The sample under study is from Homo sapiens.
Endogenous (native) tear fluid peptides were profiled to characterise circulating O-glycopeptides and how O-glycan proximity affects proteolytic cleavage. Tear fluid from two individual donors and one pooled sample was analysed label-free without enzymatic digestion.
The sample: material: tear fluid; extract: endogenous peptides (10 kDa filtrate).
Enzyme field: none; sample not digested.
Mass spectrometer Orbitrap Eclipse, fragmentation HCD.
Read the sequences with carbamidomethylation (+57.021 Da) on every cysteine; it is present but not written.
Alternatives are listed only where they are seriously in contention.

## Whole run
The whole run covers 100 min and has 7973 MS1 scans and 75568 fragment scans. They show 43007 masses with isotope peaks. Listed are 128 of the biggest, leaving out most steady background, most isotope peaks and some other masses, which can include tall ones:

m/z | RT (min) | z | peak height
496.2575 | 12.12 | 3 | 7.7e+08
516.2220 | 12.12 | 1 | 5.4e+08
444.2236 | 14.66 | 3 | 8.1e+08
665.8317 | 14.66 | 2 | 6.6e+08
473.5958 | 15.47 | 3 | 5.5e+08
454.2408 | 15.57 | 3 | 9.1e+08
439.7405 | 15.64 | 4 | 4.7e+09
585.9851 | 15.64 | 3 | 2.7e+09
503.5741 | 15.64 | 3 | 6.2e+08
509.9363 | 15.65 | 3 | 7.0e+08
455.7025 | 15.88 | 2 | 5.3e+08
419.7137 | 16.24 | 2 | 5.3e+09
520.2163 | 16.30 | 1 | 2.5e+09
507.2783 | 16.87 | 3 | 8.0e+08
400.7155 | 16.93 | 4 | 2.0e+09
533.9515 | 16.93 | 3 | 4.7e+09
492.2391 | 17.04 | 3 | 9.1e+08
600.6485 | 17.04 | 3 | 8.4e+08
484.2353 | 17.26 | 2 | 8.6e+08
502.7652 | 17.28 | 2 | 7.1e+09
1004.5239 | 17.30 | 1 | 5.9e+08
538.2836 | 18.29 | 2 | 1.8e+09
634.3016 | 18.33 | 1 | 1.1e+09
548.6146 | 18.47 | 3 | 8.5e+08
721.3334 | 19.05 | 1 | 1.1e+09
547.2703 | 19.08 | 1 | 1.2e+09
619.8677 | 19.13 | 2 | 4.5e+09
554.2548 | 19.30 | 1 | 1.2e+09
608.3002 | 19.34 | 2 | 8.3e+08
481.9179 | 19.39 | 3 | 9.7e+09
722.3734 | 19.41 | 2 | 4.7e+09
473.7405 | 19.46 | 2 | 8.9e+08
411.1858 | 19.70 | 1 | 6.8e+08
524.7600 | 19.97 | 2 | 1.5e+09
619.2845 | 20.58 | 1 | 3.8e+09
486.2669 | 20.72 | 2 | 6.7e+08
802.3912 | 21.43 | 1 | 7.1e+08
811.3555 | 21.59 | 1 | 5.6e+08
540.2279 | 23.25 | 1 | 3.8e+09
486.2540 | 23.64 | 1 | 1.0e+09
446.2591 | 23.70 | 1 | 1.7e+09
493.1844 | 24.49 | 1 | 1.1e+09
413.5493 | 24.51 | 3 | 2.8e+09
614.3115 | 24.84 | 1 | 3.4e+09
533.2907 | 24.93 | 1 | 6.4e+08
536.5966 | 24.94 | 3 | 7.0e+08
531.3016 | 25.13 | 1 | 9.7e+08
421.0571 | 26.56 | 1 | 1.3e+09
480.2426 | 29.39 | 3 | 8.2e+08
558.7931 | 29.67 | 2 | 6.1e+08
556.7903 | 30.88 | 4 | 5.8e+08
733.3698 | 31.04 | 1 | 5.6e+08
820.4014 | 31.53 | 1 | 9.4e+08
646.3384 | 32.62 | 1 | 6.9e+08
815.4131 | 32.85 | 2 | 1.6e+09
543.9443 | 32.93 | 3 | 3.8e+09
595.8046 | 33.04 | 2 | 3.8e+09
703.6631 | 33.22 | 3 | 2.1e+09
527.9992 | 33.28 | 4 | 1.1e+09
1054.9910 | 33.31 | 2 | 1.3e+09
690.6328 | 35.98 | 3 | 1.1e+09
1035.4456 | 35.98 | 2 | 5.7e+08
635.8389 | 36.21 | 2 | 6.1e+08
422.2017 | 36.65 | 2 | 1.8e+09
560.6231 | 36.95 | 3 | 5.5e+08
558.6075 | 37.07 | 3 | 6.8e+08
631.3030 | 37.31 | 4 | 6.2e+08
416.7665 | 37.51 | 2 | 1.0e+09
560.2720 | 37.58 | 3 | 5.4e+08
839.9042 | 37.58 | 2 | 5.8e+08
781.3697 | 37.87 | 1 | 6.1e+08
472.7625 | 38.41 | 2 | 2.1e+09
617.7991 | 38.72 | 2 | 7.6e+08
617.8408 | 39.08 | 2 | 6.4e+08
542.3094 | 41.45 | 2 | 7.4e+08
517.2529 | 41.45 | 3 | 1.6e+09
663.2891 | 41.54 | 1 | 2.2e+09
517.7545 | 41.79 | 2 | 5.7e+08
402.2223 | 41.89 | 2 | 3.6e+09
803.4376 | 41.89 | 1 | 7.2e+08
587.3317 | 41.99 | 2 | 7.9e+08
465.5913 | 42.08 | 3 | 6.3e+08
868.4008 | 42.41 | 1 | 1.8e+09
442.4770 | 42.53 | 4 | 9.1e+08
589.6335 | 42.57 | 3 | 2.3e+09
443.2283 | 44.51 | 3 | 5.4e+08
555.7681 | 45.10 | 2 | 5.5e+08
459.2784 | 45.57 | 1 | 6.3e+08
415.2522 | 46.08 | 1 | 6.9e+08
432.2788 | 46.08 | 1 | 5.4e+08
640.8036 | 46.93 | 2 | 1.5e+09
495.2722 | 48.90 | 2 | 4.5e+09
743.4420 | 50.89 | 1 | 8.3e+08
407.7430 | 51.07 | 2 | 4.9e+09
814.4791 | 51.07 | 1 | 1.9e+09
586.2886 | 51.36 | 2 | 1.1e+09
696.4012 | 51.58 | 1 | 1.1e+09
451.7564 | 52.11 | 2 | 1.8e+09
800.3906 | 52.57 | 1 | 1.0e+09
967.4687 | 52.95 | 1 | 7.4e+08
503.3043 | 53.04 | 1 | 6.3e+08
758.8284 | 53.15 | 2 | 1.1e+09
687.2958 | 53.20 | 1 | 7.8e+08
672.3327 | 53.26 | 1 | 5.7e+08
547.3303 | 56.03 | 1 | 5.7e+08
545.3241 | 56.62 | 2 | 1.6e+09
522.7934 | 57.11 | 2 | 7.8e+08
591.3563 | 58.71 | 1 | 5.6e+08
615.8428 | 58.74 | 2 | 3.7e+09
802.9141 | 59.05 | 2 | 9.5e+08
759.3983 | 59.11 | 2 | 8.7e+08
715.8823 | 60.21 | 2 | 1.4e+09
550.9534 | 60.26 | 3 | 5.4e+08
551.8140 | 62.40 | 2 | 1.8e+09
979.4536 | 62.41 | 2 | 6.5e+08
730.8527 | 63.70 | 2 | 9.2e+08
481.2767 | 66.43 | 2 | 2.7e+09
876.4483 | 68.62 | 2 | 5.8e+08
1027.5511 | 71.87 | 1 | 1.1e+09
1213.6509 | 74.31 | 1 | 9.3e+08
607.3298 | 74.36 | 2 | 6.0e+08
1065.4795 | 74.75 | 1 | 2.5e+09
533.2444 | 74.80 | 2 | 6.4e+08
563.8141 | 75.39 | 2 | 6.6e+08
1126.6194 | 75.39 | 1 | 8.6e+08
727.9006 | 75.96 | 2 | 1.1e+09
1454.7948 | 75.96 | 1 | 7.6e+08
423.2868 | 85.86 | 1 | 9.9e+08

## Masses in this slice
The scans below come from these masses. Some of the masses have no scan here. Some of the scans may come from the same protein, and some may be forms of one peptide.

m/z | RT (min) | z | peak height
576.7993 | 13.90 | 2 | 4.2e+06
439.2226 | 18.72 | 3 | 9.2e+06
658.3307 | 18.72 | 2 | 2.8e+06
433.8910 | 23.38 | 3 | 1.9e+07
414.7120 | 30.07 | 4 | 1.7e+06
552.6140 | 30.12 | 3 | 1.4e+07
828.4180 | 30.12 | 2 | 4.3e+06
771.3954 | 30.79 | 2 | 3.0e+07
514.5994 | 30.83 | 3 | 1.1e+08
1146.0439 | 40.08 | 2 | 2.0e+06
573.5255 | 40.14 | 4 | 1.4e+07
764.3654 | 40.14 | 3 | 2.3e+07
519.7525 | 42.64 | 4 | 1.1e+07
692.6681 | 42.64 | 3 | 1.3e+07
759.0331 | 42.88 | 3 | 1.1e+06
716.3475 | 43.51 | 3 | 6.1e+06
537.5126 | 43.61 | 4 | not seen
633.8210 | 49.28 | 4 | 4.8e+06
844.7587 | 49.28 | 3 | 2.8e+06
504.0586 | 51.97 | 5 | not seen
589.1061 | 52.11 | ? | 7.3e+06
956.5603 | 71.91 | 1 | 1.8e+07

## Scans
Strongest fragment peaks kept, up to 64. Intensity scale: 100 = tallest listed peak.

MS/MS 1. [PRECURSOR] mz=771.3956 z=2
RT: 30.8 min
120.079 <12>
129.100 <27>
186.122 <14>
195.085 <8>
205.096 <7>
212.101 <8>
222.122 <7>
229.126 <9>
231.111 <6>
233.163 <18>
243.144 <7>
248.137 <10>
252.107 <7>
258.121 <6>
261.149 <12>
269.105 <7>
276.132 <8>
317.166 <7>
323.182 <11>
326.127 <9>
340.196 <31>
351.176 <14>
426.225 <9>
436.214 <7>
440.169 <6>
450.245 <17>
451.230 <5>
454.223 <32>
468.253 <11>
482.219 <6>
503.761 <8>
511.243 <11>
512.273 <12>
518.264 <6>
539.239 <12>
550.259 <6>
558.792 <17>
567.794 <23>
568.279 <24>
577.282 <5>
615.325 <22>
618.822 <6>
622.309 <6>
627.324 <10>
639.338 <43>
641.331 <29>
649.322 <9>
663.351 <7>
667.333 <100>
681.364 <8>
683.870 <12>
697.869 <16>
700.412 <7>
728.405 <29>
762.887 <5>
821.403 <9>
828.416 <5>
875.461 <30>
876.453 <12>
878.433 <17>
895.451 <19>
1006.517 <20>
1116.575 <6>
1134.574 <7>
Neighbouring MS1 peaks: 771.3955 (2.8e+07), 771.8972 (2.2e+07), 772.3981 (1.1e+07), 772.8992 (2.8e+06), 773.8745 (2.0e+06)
Identified fragments: 261.149 -> y2 +IE, 875.461 -> y8, 186.122 -> b2 +KG, 317.166 -> b3 +M, 454.223 -> b4 +H, 511.243 -> b5 +G, 667.333 -> b7 +GV, 821.403 -> b9 +PG, 878.433 -> b10 +G, 1006.517 -> b11 +K, 503.761 -> b11 2+, 1134.574 -> b12 +Q, 567.794 -> b12 2+, 641.331 -> b13 2+ +F, 697.869 -> b14 2+ +I, 518.264 -> y4-H2O, 436.214 -> b4-H2O, 550.259 -> b6-H2O, 649.322 -> b7-H2O, 1116.575 -> b12-H2O, 558.792 -> b12-H2O 2+, 426.225 -> a4, 639.338 -> a7, 762.887 -> precursor-NH3 2+, 212.101 -> int PGG, 243.144 -> int GGK, 248.137 -> int QF-CO, 252.107 -> int HGG, 269.105 -> int MH, 276.132 -> int QF, 326.127 -> int GMH, 340.196 -> int PGGK, 351.176 -> int HGGV, 468.253 -> int PGGKQ, 615.325 -> int PGGKQF, 120.079 -> imm F
Peptide candidates:
1. KGMHGGVPGGKQFIE, 0.99

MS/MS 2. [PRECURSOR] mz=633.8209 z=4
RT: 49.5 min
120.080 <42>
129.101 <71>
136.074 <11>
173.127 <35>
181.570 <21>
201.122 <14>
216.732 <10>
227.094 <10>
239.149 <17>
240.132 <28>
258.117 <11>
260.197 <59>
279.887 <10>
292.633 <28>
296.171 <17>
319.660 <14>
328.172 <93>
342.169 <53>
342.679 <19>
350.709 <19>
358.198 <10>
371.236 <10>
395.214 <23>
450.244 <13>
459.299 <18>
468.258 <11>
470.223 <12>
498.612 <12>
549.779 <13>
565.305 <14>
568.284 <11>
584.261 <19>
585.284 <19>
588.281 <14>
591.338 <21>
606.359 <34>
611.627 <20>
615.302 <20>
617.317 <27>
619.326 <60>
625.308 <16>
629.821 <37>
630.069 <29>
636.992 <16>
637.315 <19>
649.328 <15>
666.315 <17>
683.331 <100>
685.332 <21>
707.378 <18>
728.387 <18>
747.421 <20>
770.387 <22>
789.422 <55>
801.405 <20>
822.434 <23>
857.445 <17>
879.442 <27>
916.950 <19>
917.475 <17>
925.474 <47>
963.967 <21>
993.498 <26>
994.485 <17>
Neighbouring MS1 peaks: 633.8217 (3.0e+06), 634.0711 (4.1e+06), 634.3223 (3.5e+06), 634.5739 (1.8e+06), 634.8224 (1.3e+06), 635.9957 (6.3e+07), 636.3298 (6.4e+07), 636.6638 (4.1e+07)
Identified fragments: 260.197 -> y2 +KL, 459.299 -> y4 +AQ, 606.359 -> y5 +F, 822.434 -> y7 +SE, 879.442 -> y8 +G, 993.498 -> y9 +N, 925.474 -> y17 2+, 617.317 -> y17 3+, 470.223 -> b4, 584.261 -> b6 +GG, 292.633 -> b6 2+, 683.331 -> b7 +V, 342.169 -> b7 2+, 649.328 -> b13 2+, 770.387 -> b15 2+ +IE, 963.967 -> b19 2+, 371.236 -> y3-NH3, 916.950 -> y17-NH3 2+, 666.315 -> b7-NH3, 468.258 -> int PGGKQ, 120.080 -> imm F
Peptide candidates:
1. KGM[Oxidation]HGGVPGGKQFIENGSEFAQKL, 0.90

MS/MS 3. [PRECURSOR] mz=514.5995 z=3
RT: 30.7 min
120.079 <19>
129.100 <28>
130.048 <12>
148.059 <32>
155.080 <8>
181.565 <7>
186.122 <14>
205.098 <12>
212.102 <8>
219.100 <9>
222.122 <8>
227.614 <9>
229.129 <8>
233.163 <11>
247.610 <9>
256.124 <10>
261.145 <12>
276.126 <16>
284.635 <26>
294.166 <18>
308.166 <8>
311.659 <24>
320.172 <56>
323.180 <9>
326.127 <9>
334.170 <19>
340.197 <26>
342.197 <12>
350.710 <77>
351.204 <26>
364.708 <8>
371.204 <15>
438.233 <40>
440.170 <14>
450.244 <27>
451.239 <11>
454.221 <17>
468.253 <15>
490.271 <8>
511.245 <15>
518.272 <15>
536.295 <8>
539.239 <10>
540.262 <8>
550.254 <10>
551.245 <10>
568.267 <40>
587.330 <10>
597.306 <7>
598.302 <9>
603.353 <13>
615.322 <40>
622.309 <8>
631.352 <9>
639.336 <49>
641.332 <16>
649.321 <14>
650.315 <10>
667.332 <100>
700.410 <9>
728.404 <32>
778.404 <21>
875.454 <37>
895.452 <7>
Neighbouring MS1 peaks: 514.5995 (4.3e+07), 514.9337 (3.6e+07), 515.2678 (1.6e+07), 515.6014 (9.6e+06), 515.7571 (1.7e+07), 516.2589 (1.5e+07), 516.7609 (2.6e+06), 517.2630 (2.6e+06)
The same neutral mass as scan 1, in a different charge state and at about the same time. The peaks in common include scan 1's b2, b4, b5, b7, b13 2+, y2 and y8.
Identified fragments: 148.059 -> y1 +E, 261.145 -> y2 +I, 778.404 -> y7, 875.454 -> y8 +P, 438.233 -> y8 2+, 186.122 -> b2 +KG, 454.221 -> b4 +MH, 227.614 -> b4 2+, 511.245 -> b5 +G, 256.124 -> b5 2+, 568.267 -> b6 +G, 284.635 -> b6 2+, 667.332 -> b7 +V, 334.170 -> b7 2+, 641.332 -> b13 2+, 130.048 -> y1-H2O, 219.100 -> b4-NH3 2+, 247.610 -> b5-NH3 2+, 550.254 -> b6-H2O, 551.245 -> b6-NH3, 276.126 -> b6-NH3 2+, 649.321 -> b7-H2O, 650.315 -> b7-NH3, 639.336 -> a7, 155.080 -> int PG, 212.102 -> int PGG, 326.127 -> int GMH, 340.197 -> int PGGK, 371.204 -> int GGKQ, 468.253 -> int PGGKQ, 615.322 -> int PGGKQF, 120.079 -> imm F
Peptide candidates:
1. KGMHGGVPGGKQFIE, 0.99

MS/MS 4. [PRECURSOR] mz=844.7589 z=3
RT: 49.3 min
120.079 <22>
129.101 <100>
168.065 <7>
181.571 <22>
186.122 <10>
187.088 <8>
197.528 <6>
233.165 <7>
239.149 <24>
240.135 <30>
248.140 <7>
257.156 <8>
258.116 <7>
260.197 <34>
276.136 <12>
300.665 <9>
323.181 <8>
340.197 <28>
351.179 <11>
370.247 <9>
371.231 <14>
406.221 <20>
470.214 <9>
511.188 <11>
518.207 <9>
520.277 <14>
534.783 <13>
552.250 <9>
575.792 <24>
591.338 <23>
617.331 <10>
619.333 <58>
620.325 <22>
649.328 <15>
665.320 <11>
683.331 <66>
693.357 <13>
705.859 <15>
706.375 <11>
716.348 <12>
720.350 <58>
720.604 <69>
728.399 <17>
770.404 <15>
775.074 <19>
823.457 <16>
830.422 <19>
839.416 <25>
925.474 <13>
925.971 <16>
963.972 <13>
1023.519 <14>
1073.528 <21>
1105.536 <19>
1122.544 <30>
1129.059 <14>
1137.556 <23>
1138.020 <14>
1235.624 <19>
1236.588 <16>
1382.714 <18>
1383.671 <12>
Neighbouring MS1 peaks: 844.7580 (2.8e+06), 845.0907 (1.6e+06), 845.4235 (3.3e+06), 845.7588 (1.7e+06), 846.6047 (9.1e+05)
The same neutral mass as scan 2, in a different charge state and at about the same time. Shared peaks include that scan's b4, b7, b13 2+, b15 2+, b19 2+, y2 and y17 2+.
Identified fragments: 260.197 -> y2 +KL, 1122.544 -> y10, 1235.624 -> y11 +I, 1382.714 -> y12 +F, 925.474 -> y17 2+, 186.122 -> b2 +KG, 470.214 -> b4 +M[Oxidation]H, 683.331 -> b7 +GGV, 575.792 -> b12 2+, 649.328 -> b13 2+ +F, 705.859 -> b14 2+ +I, 770.404 -> b15 2+ +E, 963.972 -> b19 2+, 370.247 -> y3-H2O, 371.231 -> y3-NH3, 1105.536 -> y10-NH3, 1023.519 -> y20-NH3 2+, 406.221 -> b4-CH4SO, 619.333 -> b7-CH4SO, 665.320 -> b7-H2O, 830.422 -> b10-CH4SO, 340.197 -> int PGGK, 351.179 -> int HGGV, 120.079 -> imm F, 925.971 -> y17 2+ isotope
Peptide candidates:
1. KGM[Oxidation]HGGVPGGKQFIENGSEFAQKL, 0.90

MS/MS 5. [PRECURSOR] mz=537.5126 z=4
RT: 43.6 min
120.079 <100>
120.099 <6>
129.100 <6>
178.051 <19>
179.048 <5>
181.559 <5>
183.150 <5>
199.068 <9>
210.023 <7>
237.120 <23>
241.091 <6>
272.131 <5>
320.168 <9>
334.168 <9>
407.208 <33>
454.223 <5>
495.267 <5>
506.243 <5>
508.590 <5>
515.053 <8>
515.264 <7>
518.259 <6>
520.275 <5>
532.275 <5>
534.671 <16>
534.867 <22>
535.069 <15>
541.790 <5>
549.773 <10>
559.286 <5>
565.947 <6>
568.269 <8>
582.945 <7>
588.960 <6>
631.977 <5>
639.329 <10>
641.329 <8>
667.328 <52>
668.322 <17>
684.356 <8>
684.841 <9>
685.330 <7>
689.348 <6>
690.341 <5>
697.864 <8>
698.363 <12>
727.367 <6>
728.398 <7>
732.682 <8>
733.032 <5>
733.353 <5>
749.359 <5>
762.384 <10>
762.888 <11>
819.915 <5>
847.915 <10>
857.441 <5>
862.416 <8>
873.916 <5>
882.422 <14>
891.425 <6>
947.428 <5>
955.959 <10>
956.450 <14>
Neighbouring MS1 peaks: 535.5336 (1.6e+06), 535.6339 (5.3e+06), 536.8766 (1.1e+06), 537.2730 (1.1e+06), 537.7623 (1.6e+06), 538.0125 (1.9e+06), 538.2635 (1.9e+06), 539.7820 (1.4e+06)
Against scan 3, this peptide measures about 605.24 Da heavier. Recurring here: scan 3's b4, b6, b7, b7 2+ and b13 2+.
Identified fragments: 237.120 -> y2 +FA, 454.223 -> b4, 568.269 -> b6 +GG, 667.328 -> b7 +V, 334.168 -> b7 2+, 641.329 -> b13 2+, 697.864 -> b14 2+ +I, 762.384 -> b15 2+ +E, 508.590 -> b15 3+, 847.915 -> b17 2+ +NG, 891.425 -> b18 2+ +S, 955.959 -> b19 2+ +E, 559.286 -> b12-NH3 2+, 689.348 -> b14-NH3 2+, 882.422 -> b18-H2O 2+, 947.428 -> b19-NH3 2+, 639.329 -> a7, 518.259 -> int QFIE, 120.079 -> imm F, 698.363 -> b14 2+ isotope, 762.888 -> b15 2+ isotope
Peptide candidates:
1. KGMHGGVPGGKQFIENGSEFA, 0.90

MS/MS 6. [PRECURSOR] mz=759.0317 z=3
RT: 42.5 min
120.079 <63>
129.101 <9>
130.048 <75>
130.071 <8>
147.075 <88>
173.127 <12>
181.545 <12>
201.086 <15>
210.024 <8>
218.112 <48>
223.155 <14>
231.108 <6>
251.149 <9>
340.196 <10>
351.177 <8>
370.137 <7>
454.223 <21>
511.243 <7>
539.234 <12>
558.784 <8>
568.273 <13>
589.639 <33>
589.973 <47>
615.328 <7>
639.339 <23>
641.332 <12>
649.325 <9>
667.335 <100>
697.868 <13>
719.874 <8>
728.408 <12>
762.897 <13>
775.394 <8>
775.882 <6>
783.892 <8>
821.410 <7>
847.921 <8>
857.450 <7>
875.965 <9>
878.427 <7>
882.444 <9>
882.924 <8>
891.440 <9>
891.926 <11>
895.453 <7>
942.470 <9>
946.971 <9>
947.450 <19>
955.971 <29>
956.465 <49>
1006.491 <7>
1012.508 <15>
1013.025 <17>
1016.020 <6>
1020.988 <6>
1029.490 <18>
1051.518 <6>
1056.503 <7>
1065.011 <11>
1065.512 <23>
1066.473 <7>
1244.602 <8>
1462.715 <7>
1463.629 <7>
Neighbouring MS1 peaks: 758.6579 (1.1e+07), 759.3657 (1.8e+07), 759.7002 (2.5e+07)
Relative to scan 5, the neutral mass is about 128.05 Da heavier. Shared peaks include that scan's b4, b6, b7, b13 2+, b14 2+, b17 2+, b18 2+ and b19 2+.
Identified fragments: 147.075 -> y1 +Q, 218.112 -> y2 +A, 882.924 -> y17 2+, 454.223 -> b4, 511.243 -> b5 +G, 568.273 -> b6 +G, 667.335 -> b7 +V, 821.410 -> b9 +PG, 878.427 -> b10 +G, 641.332 -> b13 2+ +KQF, 697.868 -> b14 2+ +I, 847.921 -> b17 2+ +ENG, 891.440 -> b18 2+ +S, 955.971 -> b19 2+ +E, 1029.490 -> b20 2+ +F, 1065.011 -> b21 2+ +A, 130.048 -> y1-NH3, 201.086 -> y2-NH3, 649.325 -> b7-H2O, 558.784 -> b12-H2O 2+, 882.444 -> b18-H2O 2+, 946.971 -> b19-H2O 2+, 947.450 -> b19-NH3 2+, 1020.988 -> b20-NH3 2+, 1056.503 -> b21-NH3 2+, 639.339 -> a7, 340.196 -> int PGGK, 351.177 -> int HGGV, 120.079 -> imm F, 956.465 -> b19 2+ isotope, 1065.512 -> b21 2+ isotope
Peptide candidates:
1. KGMHGGVPGGKQFIENGSEFAQ, 0.99

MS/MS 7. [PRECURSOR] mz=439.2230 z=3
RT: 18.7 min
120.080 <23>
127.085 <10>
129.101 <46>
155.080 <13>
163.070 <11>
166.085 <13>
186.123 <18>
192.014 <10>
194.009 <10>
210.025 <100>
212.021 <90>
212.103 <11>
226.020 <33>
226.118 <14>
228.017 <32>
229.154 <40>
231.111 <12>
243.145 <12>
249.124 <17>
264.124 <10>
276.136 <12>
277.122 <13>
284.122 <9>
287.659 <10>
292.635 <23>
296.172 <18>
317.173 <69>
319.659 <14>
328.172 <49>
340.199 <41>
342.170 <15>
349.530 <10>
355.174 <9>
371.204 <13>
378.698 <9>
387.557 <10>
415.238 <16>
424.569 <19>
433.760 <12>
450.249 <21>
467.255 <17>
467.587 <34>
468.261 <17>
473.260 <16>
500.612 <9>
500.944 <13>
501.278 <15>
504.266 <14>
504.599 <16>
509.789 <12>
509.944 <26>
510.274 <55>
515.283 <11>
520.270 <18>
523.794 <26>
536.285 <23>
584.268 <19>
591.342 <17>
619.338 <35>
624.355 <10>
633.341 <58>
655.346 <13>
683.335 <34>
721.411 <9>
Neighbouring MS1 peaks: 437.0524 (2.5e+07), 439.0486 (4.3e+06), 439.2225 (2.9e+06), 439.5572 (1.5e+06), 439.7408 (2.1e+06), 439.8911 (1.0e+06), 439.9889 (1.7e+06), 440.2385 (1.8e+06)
Compared with scan 2, the neutral mass is about 1216.61 Da lighter. Recurring here: that scan's b6, b6 2+, b7 and b7 2+. Moved by the same mass, divided by the ion's charge: that scan's y17 2+ to 317.173 (y6 2+ here).
Identified fragments: 166.085 -> y1 +F, 536.285 -> y5, 633.341 -> y6 +P, 317.173 -> y6 2+, 186.123 -> b2 +KG, 264.124 -> b5 2+ +M[Oxidation]HG, 584.268 -> b6 +G, 292.635 -> b6 2+, 683.335 -> b7 +V, 342.170 -> b7 2+, 276.136 -> y2-H2O, 277.122 -> y2-NH3, 284.122 -> b6-NH3 2+, 619.338 -> b7-CH4SO, 212.103 -> int PGG, 243.145 -> int GGK, 340.199 -> int PGGK, 371.204 -> int GGKQ, 468.261 -> int PGGKQ, 120.080 -> imm F
Peptide candidates:
1. KGM[Oxidation]HGGVPGGKQF, 0.99

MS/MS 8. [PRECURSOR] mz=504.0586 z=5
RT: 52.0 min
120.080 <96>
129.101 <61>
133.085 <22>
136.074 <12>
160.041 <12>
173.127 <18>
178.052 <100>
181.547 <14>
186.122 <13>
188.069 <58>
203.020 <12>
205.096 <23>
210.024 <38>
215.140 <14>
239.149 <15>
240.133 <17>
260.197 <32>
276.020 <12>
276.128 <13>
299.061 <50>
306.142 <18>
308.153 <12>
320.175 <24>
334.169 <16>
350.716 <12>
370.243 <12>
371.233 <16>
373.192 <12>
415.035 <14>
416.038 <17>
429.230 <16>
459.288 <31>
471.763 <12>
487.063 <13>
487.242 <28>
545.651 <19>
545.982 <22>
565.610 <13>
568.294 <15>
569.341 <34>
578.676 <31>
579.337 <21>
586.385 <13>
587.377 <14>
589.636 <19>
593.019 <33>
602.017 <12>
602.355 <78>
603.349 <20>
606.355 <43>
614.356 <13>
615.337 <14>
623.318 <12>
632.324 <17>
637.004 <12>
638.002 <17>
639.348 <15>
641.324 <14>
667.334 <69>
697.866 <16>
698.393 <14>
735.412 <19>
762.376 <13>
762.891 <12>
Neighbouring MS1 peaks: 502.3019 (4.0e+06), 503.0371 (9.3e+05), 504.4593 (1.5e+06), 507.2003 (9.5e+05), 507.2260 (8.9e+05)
Compared with scan 2, the neutral mass is about 16.00 Da lighter. Recurring here: that scan's y2, y4 and y5. Moved by the same mass, divided by the ion's charge: that scan's b7 to 667.334, b7 2+ to 334.169, b13 2+ to 641.324, b15 2+ to 762.376.
Identified fragments: 260.197 -> y2 +KL, 459.288 -> y4 +AQ, 606.355 -> y5 +F, 186.122 -> b2 +KG, 667.334 -> b7, 334.169 -> b7 2+, 641.324 -> b13 2+, 697.866 -> b14 2+ +I, 762.376 -> b15 2+ +E, 565.610 -> b17 3+ +NG, 370.243 -> y3-H2O, 371.233 -> y3-NH3, 632.324 -> b13-H2O 2+, 120.080 -> imm F
Peptide candidates:
1. KGMHGGVPGGKQFIENGSEFAQKL, 0.90

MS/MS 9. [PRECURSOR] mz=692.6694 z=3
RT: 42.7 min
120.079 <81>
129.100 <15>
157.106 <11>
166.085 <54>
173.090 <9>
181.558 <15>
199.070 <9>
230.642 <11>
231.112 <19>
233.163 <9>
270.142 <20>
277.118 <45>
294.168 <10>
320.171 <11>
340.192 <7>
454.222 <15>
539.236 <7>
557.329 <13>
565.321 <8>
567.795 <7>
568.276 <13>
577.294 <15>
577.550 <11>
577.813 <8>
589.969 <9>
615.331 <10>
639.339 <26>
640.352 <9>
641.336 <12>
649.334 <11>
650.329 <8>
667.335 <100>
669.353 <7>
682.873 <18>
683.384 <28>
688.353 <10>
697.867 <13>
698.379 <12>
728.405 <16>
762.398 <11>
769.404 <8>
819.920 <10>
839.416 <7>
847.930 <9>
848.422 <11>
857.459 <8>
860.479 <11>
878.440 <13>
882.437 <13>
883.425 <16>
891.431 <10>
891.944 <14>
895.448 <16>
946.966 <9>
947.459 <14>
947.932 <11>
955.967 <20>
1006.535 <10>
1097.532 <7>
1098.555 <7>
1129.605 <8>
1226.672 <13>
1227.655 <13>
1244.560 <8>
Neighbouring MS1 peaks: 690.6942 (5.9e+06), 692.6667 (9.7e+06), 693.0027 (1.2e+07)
Against scan 5, the neutral mass is about 71.03 Da lighter. Recurring here: scan 5's b6, b7, b13 2+, b14 2+, b15 2+, b17 2+, b18 2+ and b19 2+. Moved by the same mass: that scan's y2 to 166.085 (y1 here).
Identified fragments: 166.085 -> y1 +F, 454.222 -> b4, 568.276 -> b6 +GG, 667.335 -> b7 +V, 878.440 -> b10 +PGG, 1006.535 -> b11 +K, 567.795 -> b12 2+ +Q, 641.336 -> b13 2+ +F, 697.867 -> b14 2+ +I, 762.398 -> b15 2+ +E, 847.930 -> b17 2+ +NG, 891.431 -> b18 2+ +S, 955.967 -> b19 2+ +E, 277.118 -> y2-H2O, 649.334 -> b7-H2O, 839.416 -> b17-NH3 2+, 882.437 -> b18-H2O 2+, 946.966 -> b19-H2O 2+, 947.459 -> b19-NH3 2+, 639.339 -> a7, 615.331 -> int PGGKQF, 120.079 -> imm F
Peptide candidates:
1. KGMHGGVPGGKQFIENGSEF, 0.99

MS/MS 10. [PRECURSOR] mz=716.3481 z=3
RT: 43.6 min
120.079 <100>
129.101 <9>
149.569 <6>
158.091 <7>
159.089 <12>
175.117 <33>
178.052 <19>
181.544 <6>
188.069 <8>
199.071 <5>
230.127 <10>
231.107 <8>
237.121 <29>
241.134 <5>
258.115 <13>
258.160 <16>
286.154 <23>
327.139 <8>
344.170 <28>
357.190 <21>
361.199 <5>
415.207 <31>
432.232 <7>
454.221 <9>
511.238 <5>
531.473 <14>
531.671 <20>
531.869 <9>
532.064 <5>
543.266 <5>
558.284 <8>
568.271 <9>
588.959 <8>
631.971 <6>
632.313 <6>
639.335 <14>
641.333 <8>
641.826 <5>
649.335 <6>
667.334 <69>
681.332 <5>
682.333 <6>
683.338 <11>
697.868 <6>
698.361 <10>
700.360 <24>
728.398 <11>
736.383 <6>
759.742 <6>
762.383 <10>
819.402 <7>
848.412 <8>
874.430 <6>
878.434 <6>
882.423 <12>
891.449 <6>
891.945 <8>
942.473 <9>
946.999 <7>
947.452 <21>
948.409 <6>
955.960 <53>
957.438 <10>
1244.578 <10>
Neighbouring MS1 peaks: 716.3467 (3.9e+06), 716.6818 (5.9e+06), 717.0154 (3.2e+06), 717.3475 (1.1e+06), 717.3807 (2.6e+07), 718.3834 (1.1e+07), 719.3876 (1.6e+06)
Same neutral mass as scan 5, at another charge and at about the same time. Recurring here: scan 5's b4, b6, b7, b13 2+, b14 2+, b15 2+, b19 2+ and y2.
Identified fragments: 237.121 -> y2 +FA, 159.089 -> b3 2+ +KGM, 454.221 -> b4 +H, 511.238 -> b5 +G, 568.271 -> b6 +G, 667.334 -> b7 +V, 878.434 -> b10 +PGG, 641.333 -> b13 2+ +KQF, 697.868 -> b14 2+ +I, 762.383 -> b15 2+ +E, 819.402 -> b16 2+ +N, 891.449 -> b18 2+ +GS, 955.960 -> b19 2+ +E, 683.338 -> y13-H2O 2+, 649.335 -> b7-H2O, 632.313 -> b13-H2O 2+, 882.423 -> b18-H2O 2+, 947.452 -> b19-NH3 2+, 639.335 -> a7, 120.079 -> imm F, 891.945 -> b18 2+ isotope
Peptide candidates:
1. KGMHGGVPGGKQFIENGSEFA, 0.99

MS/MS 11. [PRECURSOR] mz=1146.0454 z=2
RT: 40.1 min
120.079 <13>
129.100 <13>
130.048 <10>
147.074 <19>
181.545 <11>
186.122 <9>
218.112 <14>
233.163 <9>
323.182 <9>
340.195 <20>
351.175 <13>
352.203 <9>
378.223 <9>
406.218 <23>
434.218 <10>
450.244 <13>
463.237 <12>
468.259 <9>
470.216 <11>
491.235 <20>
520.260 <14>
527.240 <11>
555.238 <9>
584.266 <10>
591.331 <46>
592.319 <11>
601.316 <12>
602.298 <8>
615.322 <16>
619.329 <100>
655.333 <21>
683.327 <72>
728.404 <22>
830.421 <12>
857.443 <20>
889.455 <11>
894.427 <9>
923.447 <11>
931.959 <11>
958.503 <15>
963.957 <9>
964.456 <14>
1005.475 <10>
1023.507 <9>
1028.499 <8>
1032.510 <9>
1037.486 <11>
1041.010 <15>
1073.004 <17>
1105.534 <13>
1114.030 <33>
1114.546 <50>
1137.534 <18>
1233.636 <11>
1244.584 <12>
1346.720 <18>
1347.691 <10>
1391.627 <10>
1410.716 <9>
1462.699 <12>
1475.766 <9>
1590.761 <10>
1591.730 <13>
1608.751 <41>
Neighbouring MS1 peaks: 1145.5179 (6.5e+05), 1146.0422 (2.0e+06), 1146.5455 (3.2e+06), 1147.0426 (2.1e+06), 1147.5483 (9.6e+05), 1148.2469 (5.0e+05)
Against scan 6, this peptide measures about 16.00 Da heavier. Recurring here: that scan's y1 and y2. Shifted by that mass: scan 6's b4 to 470.216, b5 to 527.240, b6 to 584.266, b7 to 683.327, b10 to 894.427.
Identified fragments: 147.074 -> y1 +Q, 218.112 -> y2 +A, 1608.751 -> y15, 186.122 -> b2 +KG, 470.216 -> b4 +M[Oxidation]H, 527.240 -> b5 +G, 584.266 -> b6 +G, 683.327 -> b7 +V, 894.427 -> b10 +PGG, 1410.716 -> b14, 963.957 -> b19 2+, 1037.486 -> b20 2+ +F, 1073.004 -> b21 2+ +A, 130.048 -> y1-NH3, 1590.761 -> y15-H2O, 1591.730 -> y15-NH3, 406.218 -> b4-CH4SO, 463.237 -> b5-CH4SO, 520.260 -> b6-CH4SO, 619.329 -> b7-CH4SO, 830.421 -> b10-CH4SO, 1005.475 -> b11-NH3, 1233.636 -> b13-CH4SO, 1346.720 -> b14-CH4SO, 1475.766 -> b15-CH4SO, 1028.499 -> b20-H2O 2+, 655.333 -> a7, 1137.534 -> precursor-NH3 2+, 340.195 -> int PGGK, 351.175 -> int HGGV, 615.322 -> int PGGKQF, 120.079 -> imm F, 964.456 -> b19 2+ isotope
Peptide candidates:
1. KGM[Oxidation]HGGVPGGKQFIENGSEFAQ, 0.90

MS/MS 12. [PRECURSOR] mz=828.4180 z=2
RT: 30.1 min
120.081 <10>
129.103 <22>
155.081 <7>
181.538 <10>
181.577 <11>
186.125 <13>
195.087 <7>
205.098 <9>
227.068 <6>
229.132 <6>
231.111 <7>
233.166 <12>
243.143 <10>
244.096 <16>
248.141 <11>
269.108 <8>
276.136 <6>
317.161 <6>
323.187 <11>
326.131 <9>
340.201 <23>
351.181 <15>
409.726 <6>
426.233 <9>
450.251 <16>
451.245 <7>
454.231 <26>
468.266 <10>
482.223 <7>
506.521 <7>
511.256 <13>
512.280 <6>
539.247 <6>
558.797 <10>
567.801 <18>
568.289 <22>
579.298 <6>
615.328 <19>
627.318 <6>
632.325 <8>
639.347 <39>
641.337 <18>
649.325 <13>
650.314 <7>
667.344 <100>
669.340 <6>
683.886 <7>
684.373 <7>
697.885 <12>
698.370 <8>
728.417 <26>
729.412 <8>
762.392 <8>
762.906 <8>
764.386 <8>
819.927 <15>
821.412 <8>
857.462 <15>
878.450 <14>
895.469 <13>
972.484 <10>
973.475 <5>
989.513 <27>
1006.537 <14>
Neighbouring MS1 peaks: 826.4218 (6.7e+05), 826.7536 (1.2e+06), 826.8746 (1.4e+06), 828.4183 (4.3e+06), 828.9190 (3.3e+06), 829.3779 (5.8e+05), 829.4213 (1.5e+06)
Relative to scan 3, the neutral mass is about 114.04 Da heavier. The peaks in common include scan 3's b2, b4, b5, b7 and b13 2+. Moved by the same mass: that scan's y8 to 989.513 (y9 here).
Identified fragments: 650.314 -> y5, 989.513 -> y9, 186.125 -> b2 +KG, 317.161 -> b3 +M, 454.231 -> b4 +H, 511.256 -> b5 +G, 667.344 -> b7 +GV, 764.386 -> b8 +P, 821.412 -> b9 +G, 878.450 -> b10 +G, 1006.537 -> b11 +K, 567.801 -> b12 2+ +Q, 641.337 -> b13 2+ +F, 697.885 -> b14 2+ +I, 762.392 -> b15 2+ +E, 244.096 -> y2-H2O, 972.484 -> y9-NH3, 649.325 -> b7-H2O, 558.797 -> b12-H2O 2+, 632.325 -> b13-H2O 2+, 426.233 -> a4, 639.347 -> a7, 819.927 -> precursor-NH3 2+, 326.131 -> int GMH, 340.201 -> int PGGK, 351.181 -> int HGGV, 615.328 -> int PGGKQF, 120.081 -> imm F
Peptide candidates:
1. KGMHGGVPGGKQFIEN, 0.99

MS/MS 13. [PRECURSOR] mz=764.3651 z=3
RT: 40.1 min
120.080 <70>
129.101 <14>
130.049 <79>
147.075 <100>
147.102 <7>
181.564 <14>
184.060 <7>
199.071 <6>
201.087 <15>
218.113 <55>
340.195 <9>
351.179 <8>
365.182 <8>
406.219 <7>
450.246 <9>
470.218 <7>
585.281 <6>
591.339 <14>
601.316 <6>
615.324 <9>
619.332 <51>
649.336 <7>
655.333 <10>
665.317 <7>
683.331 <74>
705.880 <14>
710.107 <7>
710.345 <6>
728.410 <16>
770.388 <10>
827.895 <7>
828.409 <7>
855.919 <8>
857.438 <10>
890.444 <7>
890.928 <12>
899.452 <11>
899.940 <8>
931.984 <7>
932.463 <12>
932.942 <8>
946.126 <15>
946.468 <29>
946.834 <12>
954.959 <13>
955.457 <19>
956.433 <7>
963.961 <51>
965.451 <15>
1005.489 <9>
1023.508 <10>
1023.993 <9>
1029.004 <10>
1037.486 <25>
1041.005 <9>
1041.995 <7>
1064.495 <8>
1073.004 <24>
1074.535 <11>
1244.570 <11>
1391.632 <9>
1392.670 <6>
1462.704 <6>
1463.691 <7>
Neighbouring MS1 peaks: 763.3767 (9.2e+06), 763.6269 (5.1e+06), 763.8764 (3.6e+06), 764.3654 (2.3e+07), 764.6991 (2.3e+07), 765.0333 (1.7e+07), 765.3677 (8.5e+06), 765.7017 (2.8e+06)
The same neutral mass as scan 11, in a different charge state and at about the same time. The peaks in common include that scan's b4, b7, b19 2+, b20 2+, b21 2+, y1 and y2.
Identified fragments: 147.075 -> y1 +Q, 218.113 -> y2 +A, 365.182 -> y3 +F, 470.218 -> b4, 683.331 -> b7 +GGV, 649.336 -> b13 2+, 705.880 -> b14 2+ +I, 770.388 -> b15 2+ +E, 855.919 -> b17 2+ +NG, 899.452 -> b18 2+ +S, 963.961 -> b19 2+ +E, 1037.486 -> b20 2+ +F, 1073.004 -> b21 2+ +A, 130.049 -> y1-NH3, 201.087 -> y2-NH3, 406.219 -> b4-CH4SO, 619.332 -> b7-CH4SO, 665.317 -> b7-H2O, 1005.489 -> b11-NH3, 890.444 -> b18-H2O 2+, 890.928 -> b18-NH3 2+, 954.959 -> b19-H2O 2+, 955.457 -> b19-NH3 2+, 1064.495 -> b21-NH3 2+, 655.333 -> a7, 340.195 -> int PGGK, 351.179 -> int HGGV, 615.324 -> int PGGKQF, 120.080 -> imm F
Peptide candidates:
1. KGM[Oxidation]HGGVPGGKQFIENGSEFAQ, 0.90

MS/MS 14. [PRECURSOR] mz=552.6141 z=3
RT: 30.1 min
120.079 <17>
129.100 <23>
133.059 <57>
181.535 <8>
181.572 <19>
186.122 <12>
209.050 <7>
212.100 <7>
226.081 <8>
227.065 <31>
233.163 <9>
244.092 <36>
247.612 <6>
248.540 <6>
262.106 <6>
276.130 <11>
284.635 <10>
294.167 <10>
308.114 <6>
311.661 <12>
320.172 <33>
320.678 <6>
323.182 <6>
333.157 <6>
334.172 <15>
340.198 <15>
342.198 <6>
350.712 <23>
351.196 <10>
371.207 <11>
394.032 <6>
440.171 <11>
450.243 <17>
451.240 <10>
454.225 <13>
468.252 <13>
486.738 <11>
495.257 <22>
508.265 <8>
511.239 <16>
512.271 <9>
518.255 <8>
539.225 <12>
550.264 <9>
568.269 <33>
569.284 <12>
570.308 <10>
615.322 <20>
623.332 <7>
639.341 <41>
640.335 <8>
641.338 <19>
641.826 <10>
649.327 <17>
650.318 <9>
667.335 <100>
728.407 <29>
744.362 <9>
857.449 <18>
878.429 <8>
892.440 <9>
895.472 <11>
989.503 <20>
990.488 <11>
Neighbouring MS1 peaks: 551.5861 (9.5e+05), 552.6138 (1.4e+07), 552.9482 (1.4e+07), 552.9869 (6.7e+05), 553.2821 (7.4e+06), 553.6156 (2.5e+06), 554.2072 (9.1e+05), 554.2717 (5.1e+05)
The same neutral mass as scan 12, in a different charge state and at about the same time. Recurring here: that scan's b2, b4, b7, b10, b13 2+, y5 and y9.
Identified fragments: 133.059 -> y1 +N, 262.106 -> y2 +E, 650.318 -> y5 +QFI, 892.440 -> y8 +GGK, 989.503 -> y9 +P, 495.257 -> y9 2+, 186.122 -> b2 +KG, 454.225 -> b4 +MH, 511.239 -> b5 +G, 568.269 -> b6 +G, 284.635 -> b6 2+, 667.335 -> b7 +V, 334.172 -> b7 2+, 878.429 -> b10 +PGG, 641.338 -> b13 2+ +KQF, 244.092 -> y2-H2O, 486.738 -> y9-NH3 2+, 247.612 -> b5-NH3 2+, 550.264 -> b6-H2O, 649.327 -> b7-H2O, 639.341 -> a7, 340.198 -> int PGGK, 371.207 -> int GGKQ, 615.322 -> int PGGKQF, 120.079 -> imm F
Peptide candidates:
1. KGMHGGVPGGKQFIEN, 0.99

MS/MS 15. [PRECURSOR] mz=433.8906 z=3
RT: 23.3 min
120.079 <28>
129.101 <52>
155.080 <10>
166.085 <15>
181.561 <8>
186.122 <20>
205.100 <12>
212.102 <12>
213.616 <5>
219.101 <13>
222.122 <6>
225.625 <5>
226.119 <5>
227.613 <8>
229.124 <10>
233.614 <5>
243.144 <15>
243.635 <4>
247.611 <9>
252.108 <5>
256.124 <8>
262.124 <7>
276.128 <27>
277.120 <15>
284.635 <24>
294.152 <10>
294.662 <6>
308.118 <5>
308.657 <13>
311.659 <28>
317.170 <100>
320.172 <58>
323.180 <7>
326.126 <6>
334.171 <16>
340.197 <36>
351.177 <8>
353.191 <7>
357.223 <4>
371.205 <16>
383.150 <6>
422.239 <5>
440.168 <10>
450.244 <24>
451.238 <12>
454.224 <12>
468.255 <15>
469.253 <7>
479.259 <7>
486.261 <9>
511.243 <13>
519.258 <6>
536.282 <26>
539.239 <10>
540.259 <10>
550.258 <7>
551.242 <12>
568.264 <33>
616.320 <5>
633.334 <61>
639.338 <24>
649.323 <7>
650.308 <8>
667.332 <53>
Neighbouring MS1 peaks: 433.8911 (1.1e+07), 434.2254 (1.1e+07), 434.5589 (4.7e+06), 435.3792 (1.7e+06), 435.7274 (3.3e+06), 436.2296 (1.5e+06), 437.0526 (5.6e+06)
Against scan 7, this peptide measures about 16.00 Da lighter. The peaks in common include scan 7's b2, y1, y5 and y6. Moved by the same mass, divided by the ion's charge: scan 7's b5 2+ to 256.124, b6 to 568.264, b6 2+ to 284.635, b7 to 667.332, b7 2+ to 334.171.
Identified fragments: 166.085 -> y1 +F, 422.239 -> y3 +KQ, 479.259 -> y4 +G, 536.282 -> y5 +G, 633.334 -> y6 +P, 186.122 -> b2 +KG, 317.170 -> b3 +M, 454.224 -> b4 +H, 227.613 -> b4 2+, 511.243 -> b5 +G, 256.124 -> b5 2+, 568.264 -> b6 +G, 284.635 -> b6 2+, 667.332 -> b7 +V, 334.171 -> b7 2+, 277.120 -> y2-NH3, 519.258 -> y5-NH3, 308.657 -> y6-NH3 2+, 219.101 -> b4-NH3 2+, 247.611 -> b5-NH3 2+, 550.258 -> b6-H2O, 551.242 -> b6-NH3, 276.128 -> b6-NH3 2+, 649.323 -> b7-H2O, 650.308 -> b7-NH3, 639.338 -> a7, 155.080 -> int PG, 212.102 -> int PGG, 243.144 -> int GGK, 252.108 -> int HGG, 326.126 -> int GMH, 340.197 -> int PGGK, 351.177 -> int HGGV, 371.205 -> int GGKQ, 383.150 -> int GMHG, 468.255 -> int PGGKQ, 120.079 -> imm F
Peptide candidates:
1. KGMHGGVPGGKQF, 0.99

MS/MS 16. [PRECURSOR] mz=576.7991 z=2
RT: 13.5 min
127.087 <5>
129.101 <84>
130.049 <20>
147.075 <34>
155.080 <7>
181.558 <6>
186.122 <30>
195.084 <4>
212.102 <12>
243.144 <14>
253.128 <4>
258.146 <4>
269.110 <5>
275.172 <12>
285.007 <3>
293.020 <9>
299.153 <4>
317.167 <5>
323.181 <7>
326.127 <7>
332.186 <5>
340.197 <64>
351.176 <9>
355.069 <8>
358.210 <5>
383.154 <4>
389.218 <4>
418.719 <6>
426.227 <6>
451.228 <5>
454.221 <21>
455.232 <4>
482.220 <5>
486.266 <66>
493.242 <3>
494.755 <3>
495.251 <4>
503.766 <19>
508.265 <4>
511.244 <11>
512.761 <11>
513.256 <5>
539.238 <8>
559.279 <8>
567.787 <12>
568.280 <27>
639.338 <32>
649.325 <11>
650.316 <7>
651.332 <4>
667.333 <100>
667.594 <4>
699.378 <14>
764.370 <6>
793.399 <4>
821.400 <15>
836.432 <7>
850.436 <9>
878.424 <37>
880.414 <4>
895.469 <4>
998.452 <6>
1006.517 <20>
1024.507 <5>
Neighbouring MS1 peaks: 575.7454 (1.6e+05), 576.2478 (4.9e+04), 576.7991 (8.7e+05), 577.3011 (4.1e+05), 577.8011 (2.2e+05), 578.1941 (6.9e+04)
Against scan 15, the neutral mass is about 147.07 Da lighter. Recurring here: that scan's b2, b3, b4, b5 and b7. Shifted by that mass: that scan's y3 to 275.172 (y2 here), y5 to 389.218 (y4 here), y6 to 486.266 (y5 here).
Identified fragments: 147.075 -> y1 +Q, 275.172 -> y2 +K, 389.218 -> y4 +GG, 486.266 -> y5 +P, 699.378 -> y8 +GGV, 836.432 -> y9 +H, 418.719 -> y9 2+, 1024.507 -> y11 +GM, 512.761 -> y11 2+, 186.122 -> b2 +KG, 317.167 -> b3 +M, 454.221 -> b4 +H, 511.244 -> b5 +G, 667.333 -> b7 +GV, 821.400 -> b9 +PG, 878.424 -> b10 +G, 1006.517 -> b11 +K, 503.766 -> b11 2+, 130.049 -> y1-NH3, 258.146 -> y2-NH3, 299.153 -> b3-H2O, 493.242 -> b5-H2O, 649.325 -> b7-H2O, 650.316 -> b7-NH3, 494.755 -> b11-H2O 2+, 495.251 -> b11-NH3 2+, 426.227 -> a4, 639.338 -> a7, 850.436 -> a10, 567.787 -> precursor-H2O 2+, 568.280 -> precursor-NH3 2+, 127.087 -> int PG-CO, 155.080 -> int PG, 212.102 -> int PGG, 243.144 -> int GGK, 326.127 -> int GMH, 340.197 -> int PGGK, 351.176 -> int HGGV
Peptide candidates:
1. KGMHGGVPGGKQ, 0.99

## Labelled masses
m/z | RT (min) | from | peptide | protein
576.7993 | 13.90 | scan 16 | KGMHGGVPGGKQ | LACRT
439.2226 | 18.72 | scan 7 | KGM[Oxidation]HGGVPGGKQF | LACRT
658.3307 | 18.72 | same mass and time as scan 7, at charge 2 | KGM[Oxidation]HGGVPGGKQF | LACRT
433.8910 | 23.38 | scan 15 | KGMHGGVPGGKQF | LACRT
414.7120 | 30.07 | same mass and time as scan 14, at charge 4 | KGMHGGVPGGKQFIEN | LACRT
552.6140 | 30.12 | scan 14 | KGMHGGVPGGKQFIEN | LACRT
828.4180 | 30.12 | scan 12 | KGMHGGVPGGKQFIEN | LACRT
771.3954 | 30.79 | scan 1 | KGMHGGVPGGKQFIE | LACRT
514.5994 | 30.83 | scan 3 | KGMHGGVPGGKQFIE | LACRT
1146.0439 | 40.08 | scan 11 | KGM[Oxidation]HGGVPGGKQFIENGSEFAQ | LACRT
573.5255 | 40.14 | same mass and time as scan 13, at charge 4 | KGM[Oxidation]HGGVPGGKQFIENGSEFAQ | LACRT
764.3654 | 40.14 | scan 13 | KGM[Oxidation]HGGVPGGKQFIENGSEFAQ | LACRT
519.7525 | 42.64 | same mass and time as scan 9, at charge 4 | KGMHGGVPGGKQFIENGSEF | LACRT
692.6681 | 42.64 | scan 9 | KGMHGGVPGGKQFIENGSEF | LACRT
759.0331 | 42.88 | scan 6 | KGMHGGVPGGKQFIENGSEFAQ | LACRT
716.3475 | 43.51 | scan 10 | KGMHGGVPGGKQFIENGSEFA | LACRT
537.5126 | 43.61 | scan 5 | KGMHGGVPGGKQFIENGSEFA | LACRT
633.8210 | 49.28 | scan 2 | KGM[Oxidation]HGGVPGGKQFIENGSEFAQKL | LACRT
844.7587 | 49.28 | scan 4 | KGM[Oxidation]HGGVPGGKQFIENGSEFAQKL | LACRT
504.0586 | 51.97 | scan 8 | KGMHGGVPGGKQFIENGSEFAQKL | LACRT
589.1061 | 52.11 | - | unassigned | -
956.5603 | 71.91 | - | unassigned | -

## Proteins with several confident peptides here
- Scans 1, 2, 3, 4, 5, 6, 7, 8, 9, 10, 11, 12, 13, 14, 15 and 16: 8 peptides of Extracellular glycoprotein lacritin (LACRT, Q9GZZ8). These scans cover residues 104-127 of its 138 residues.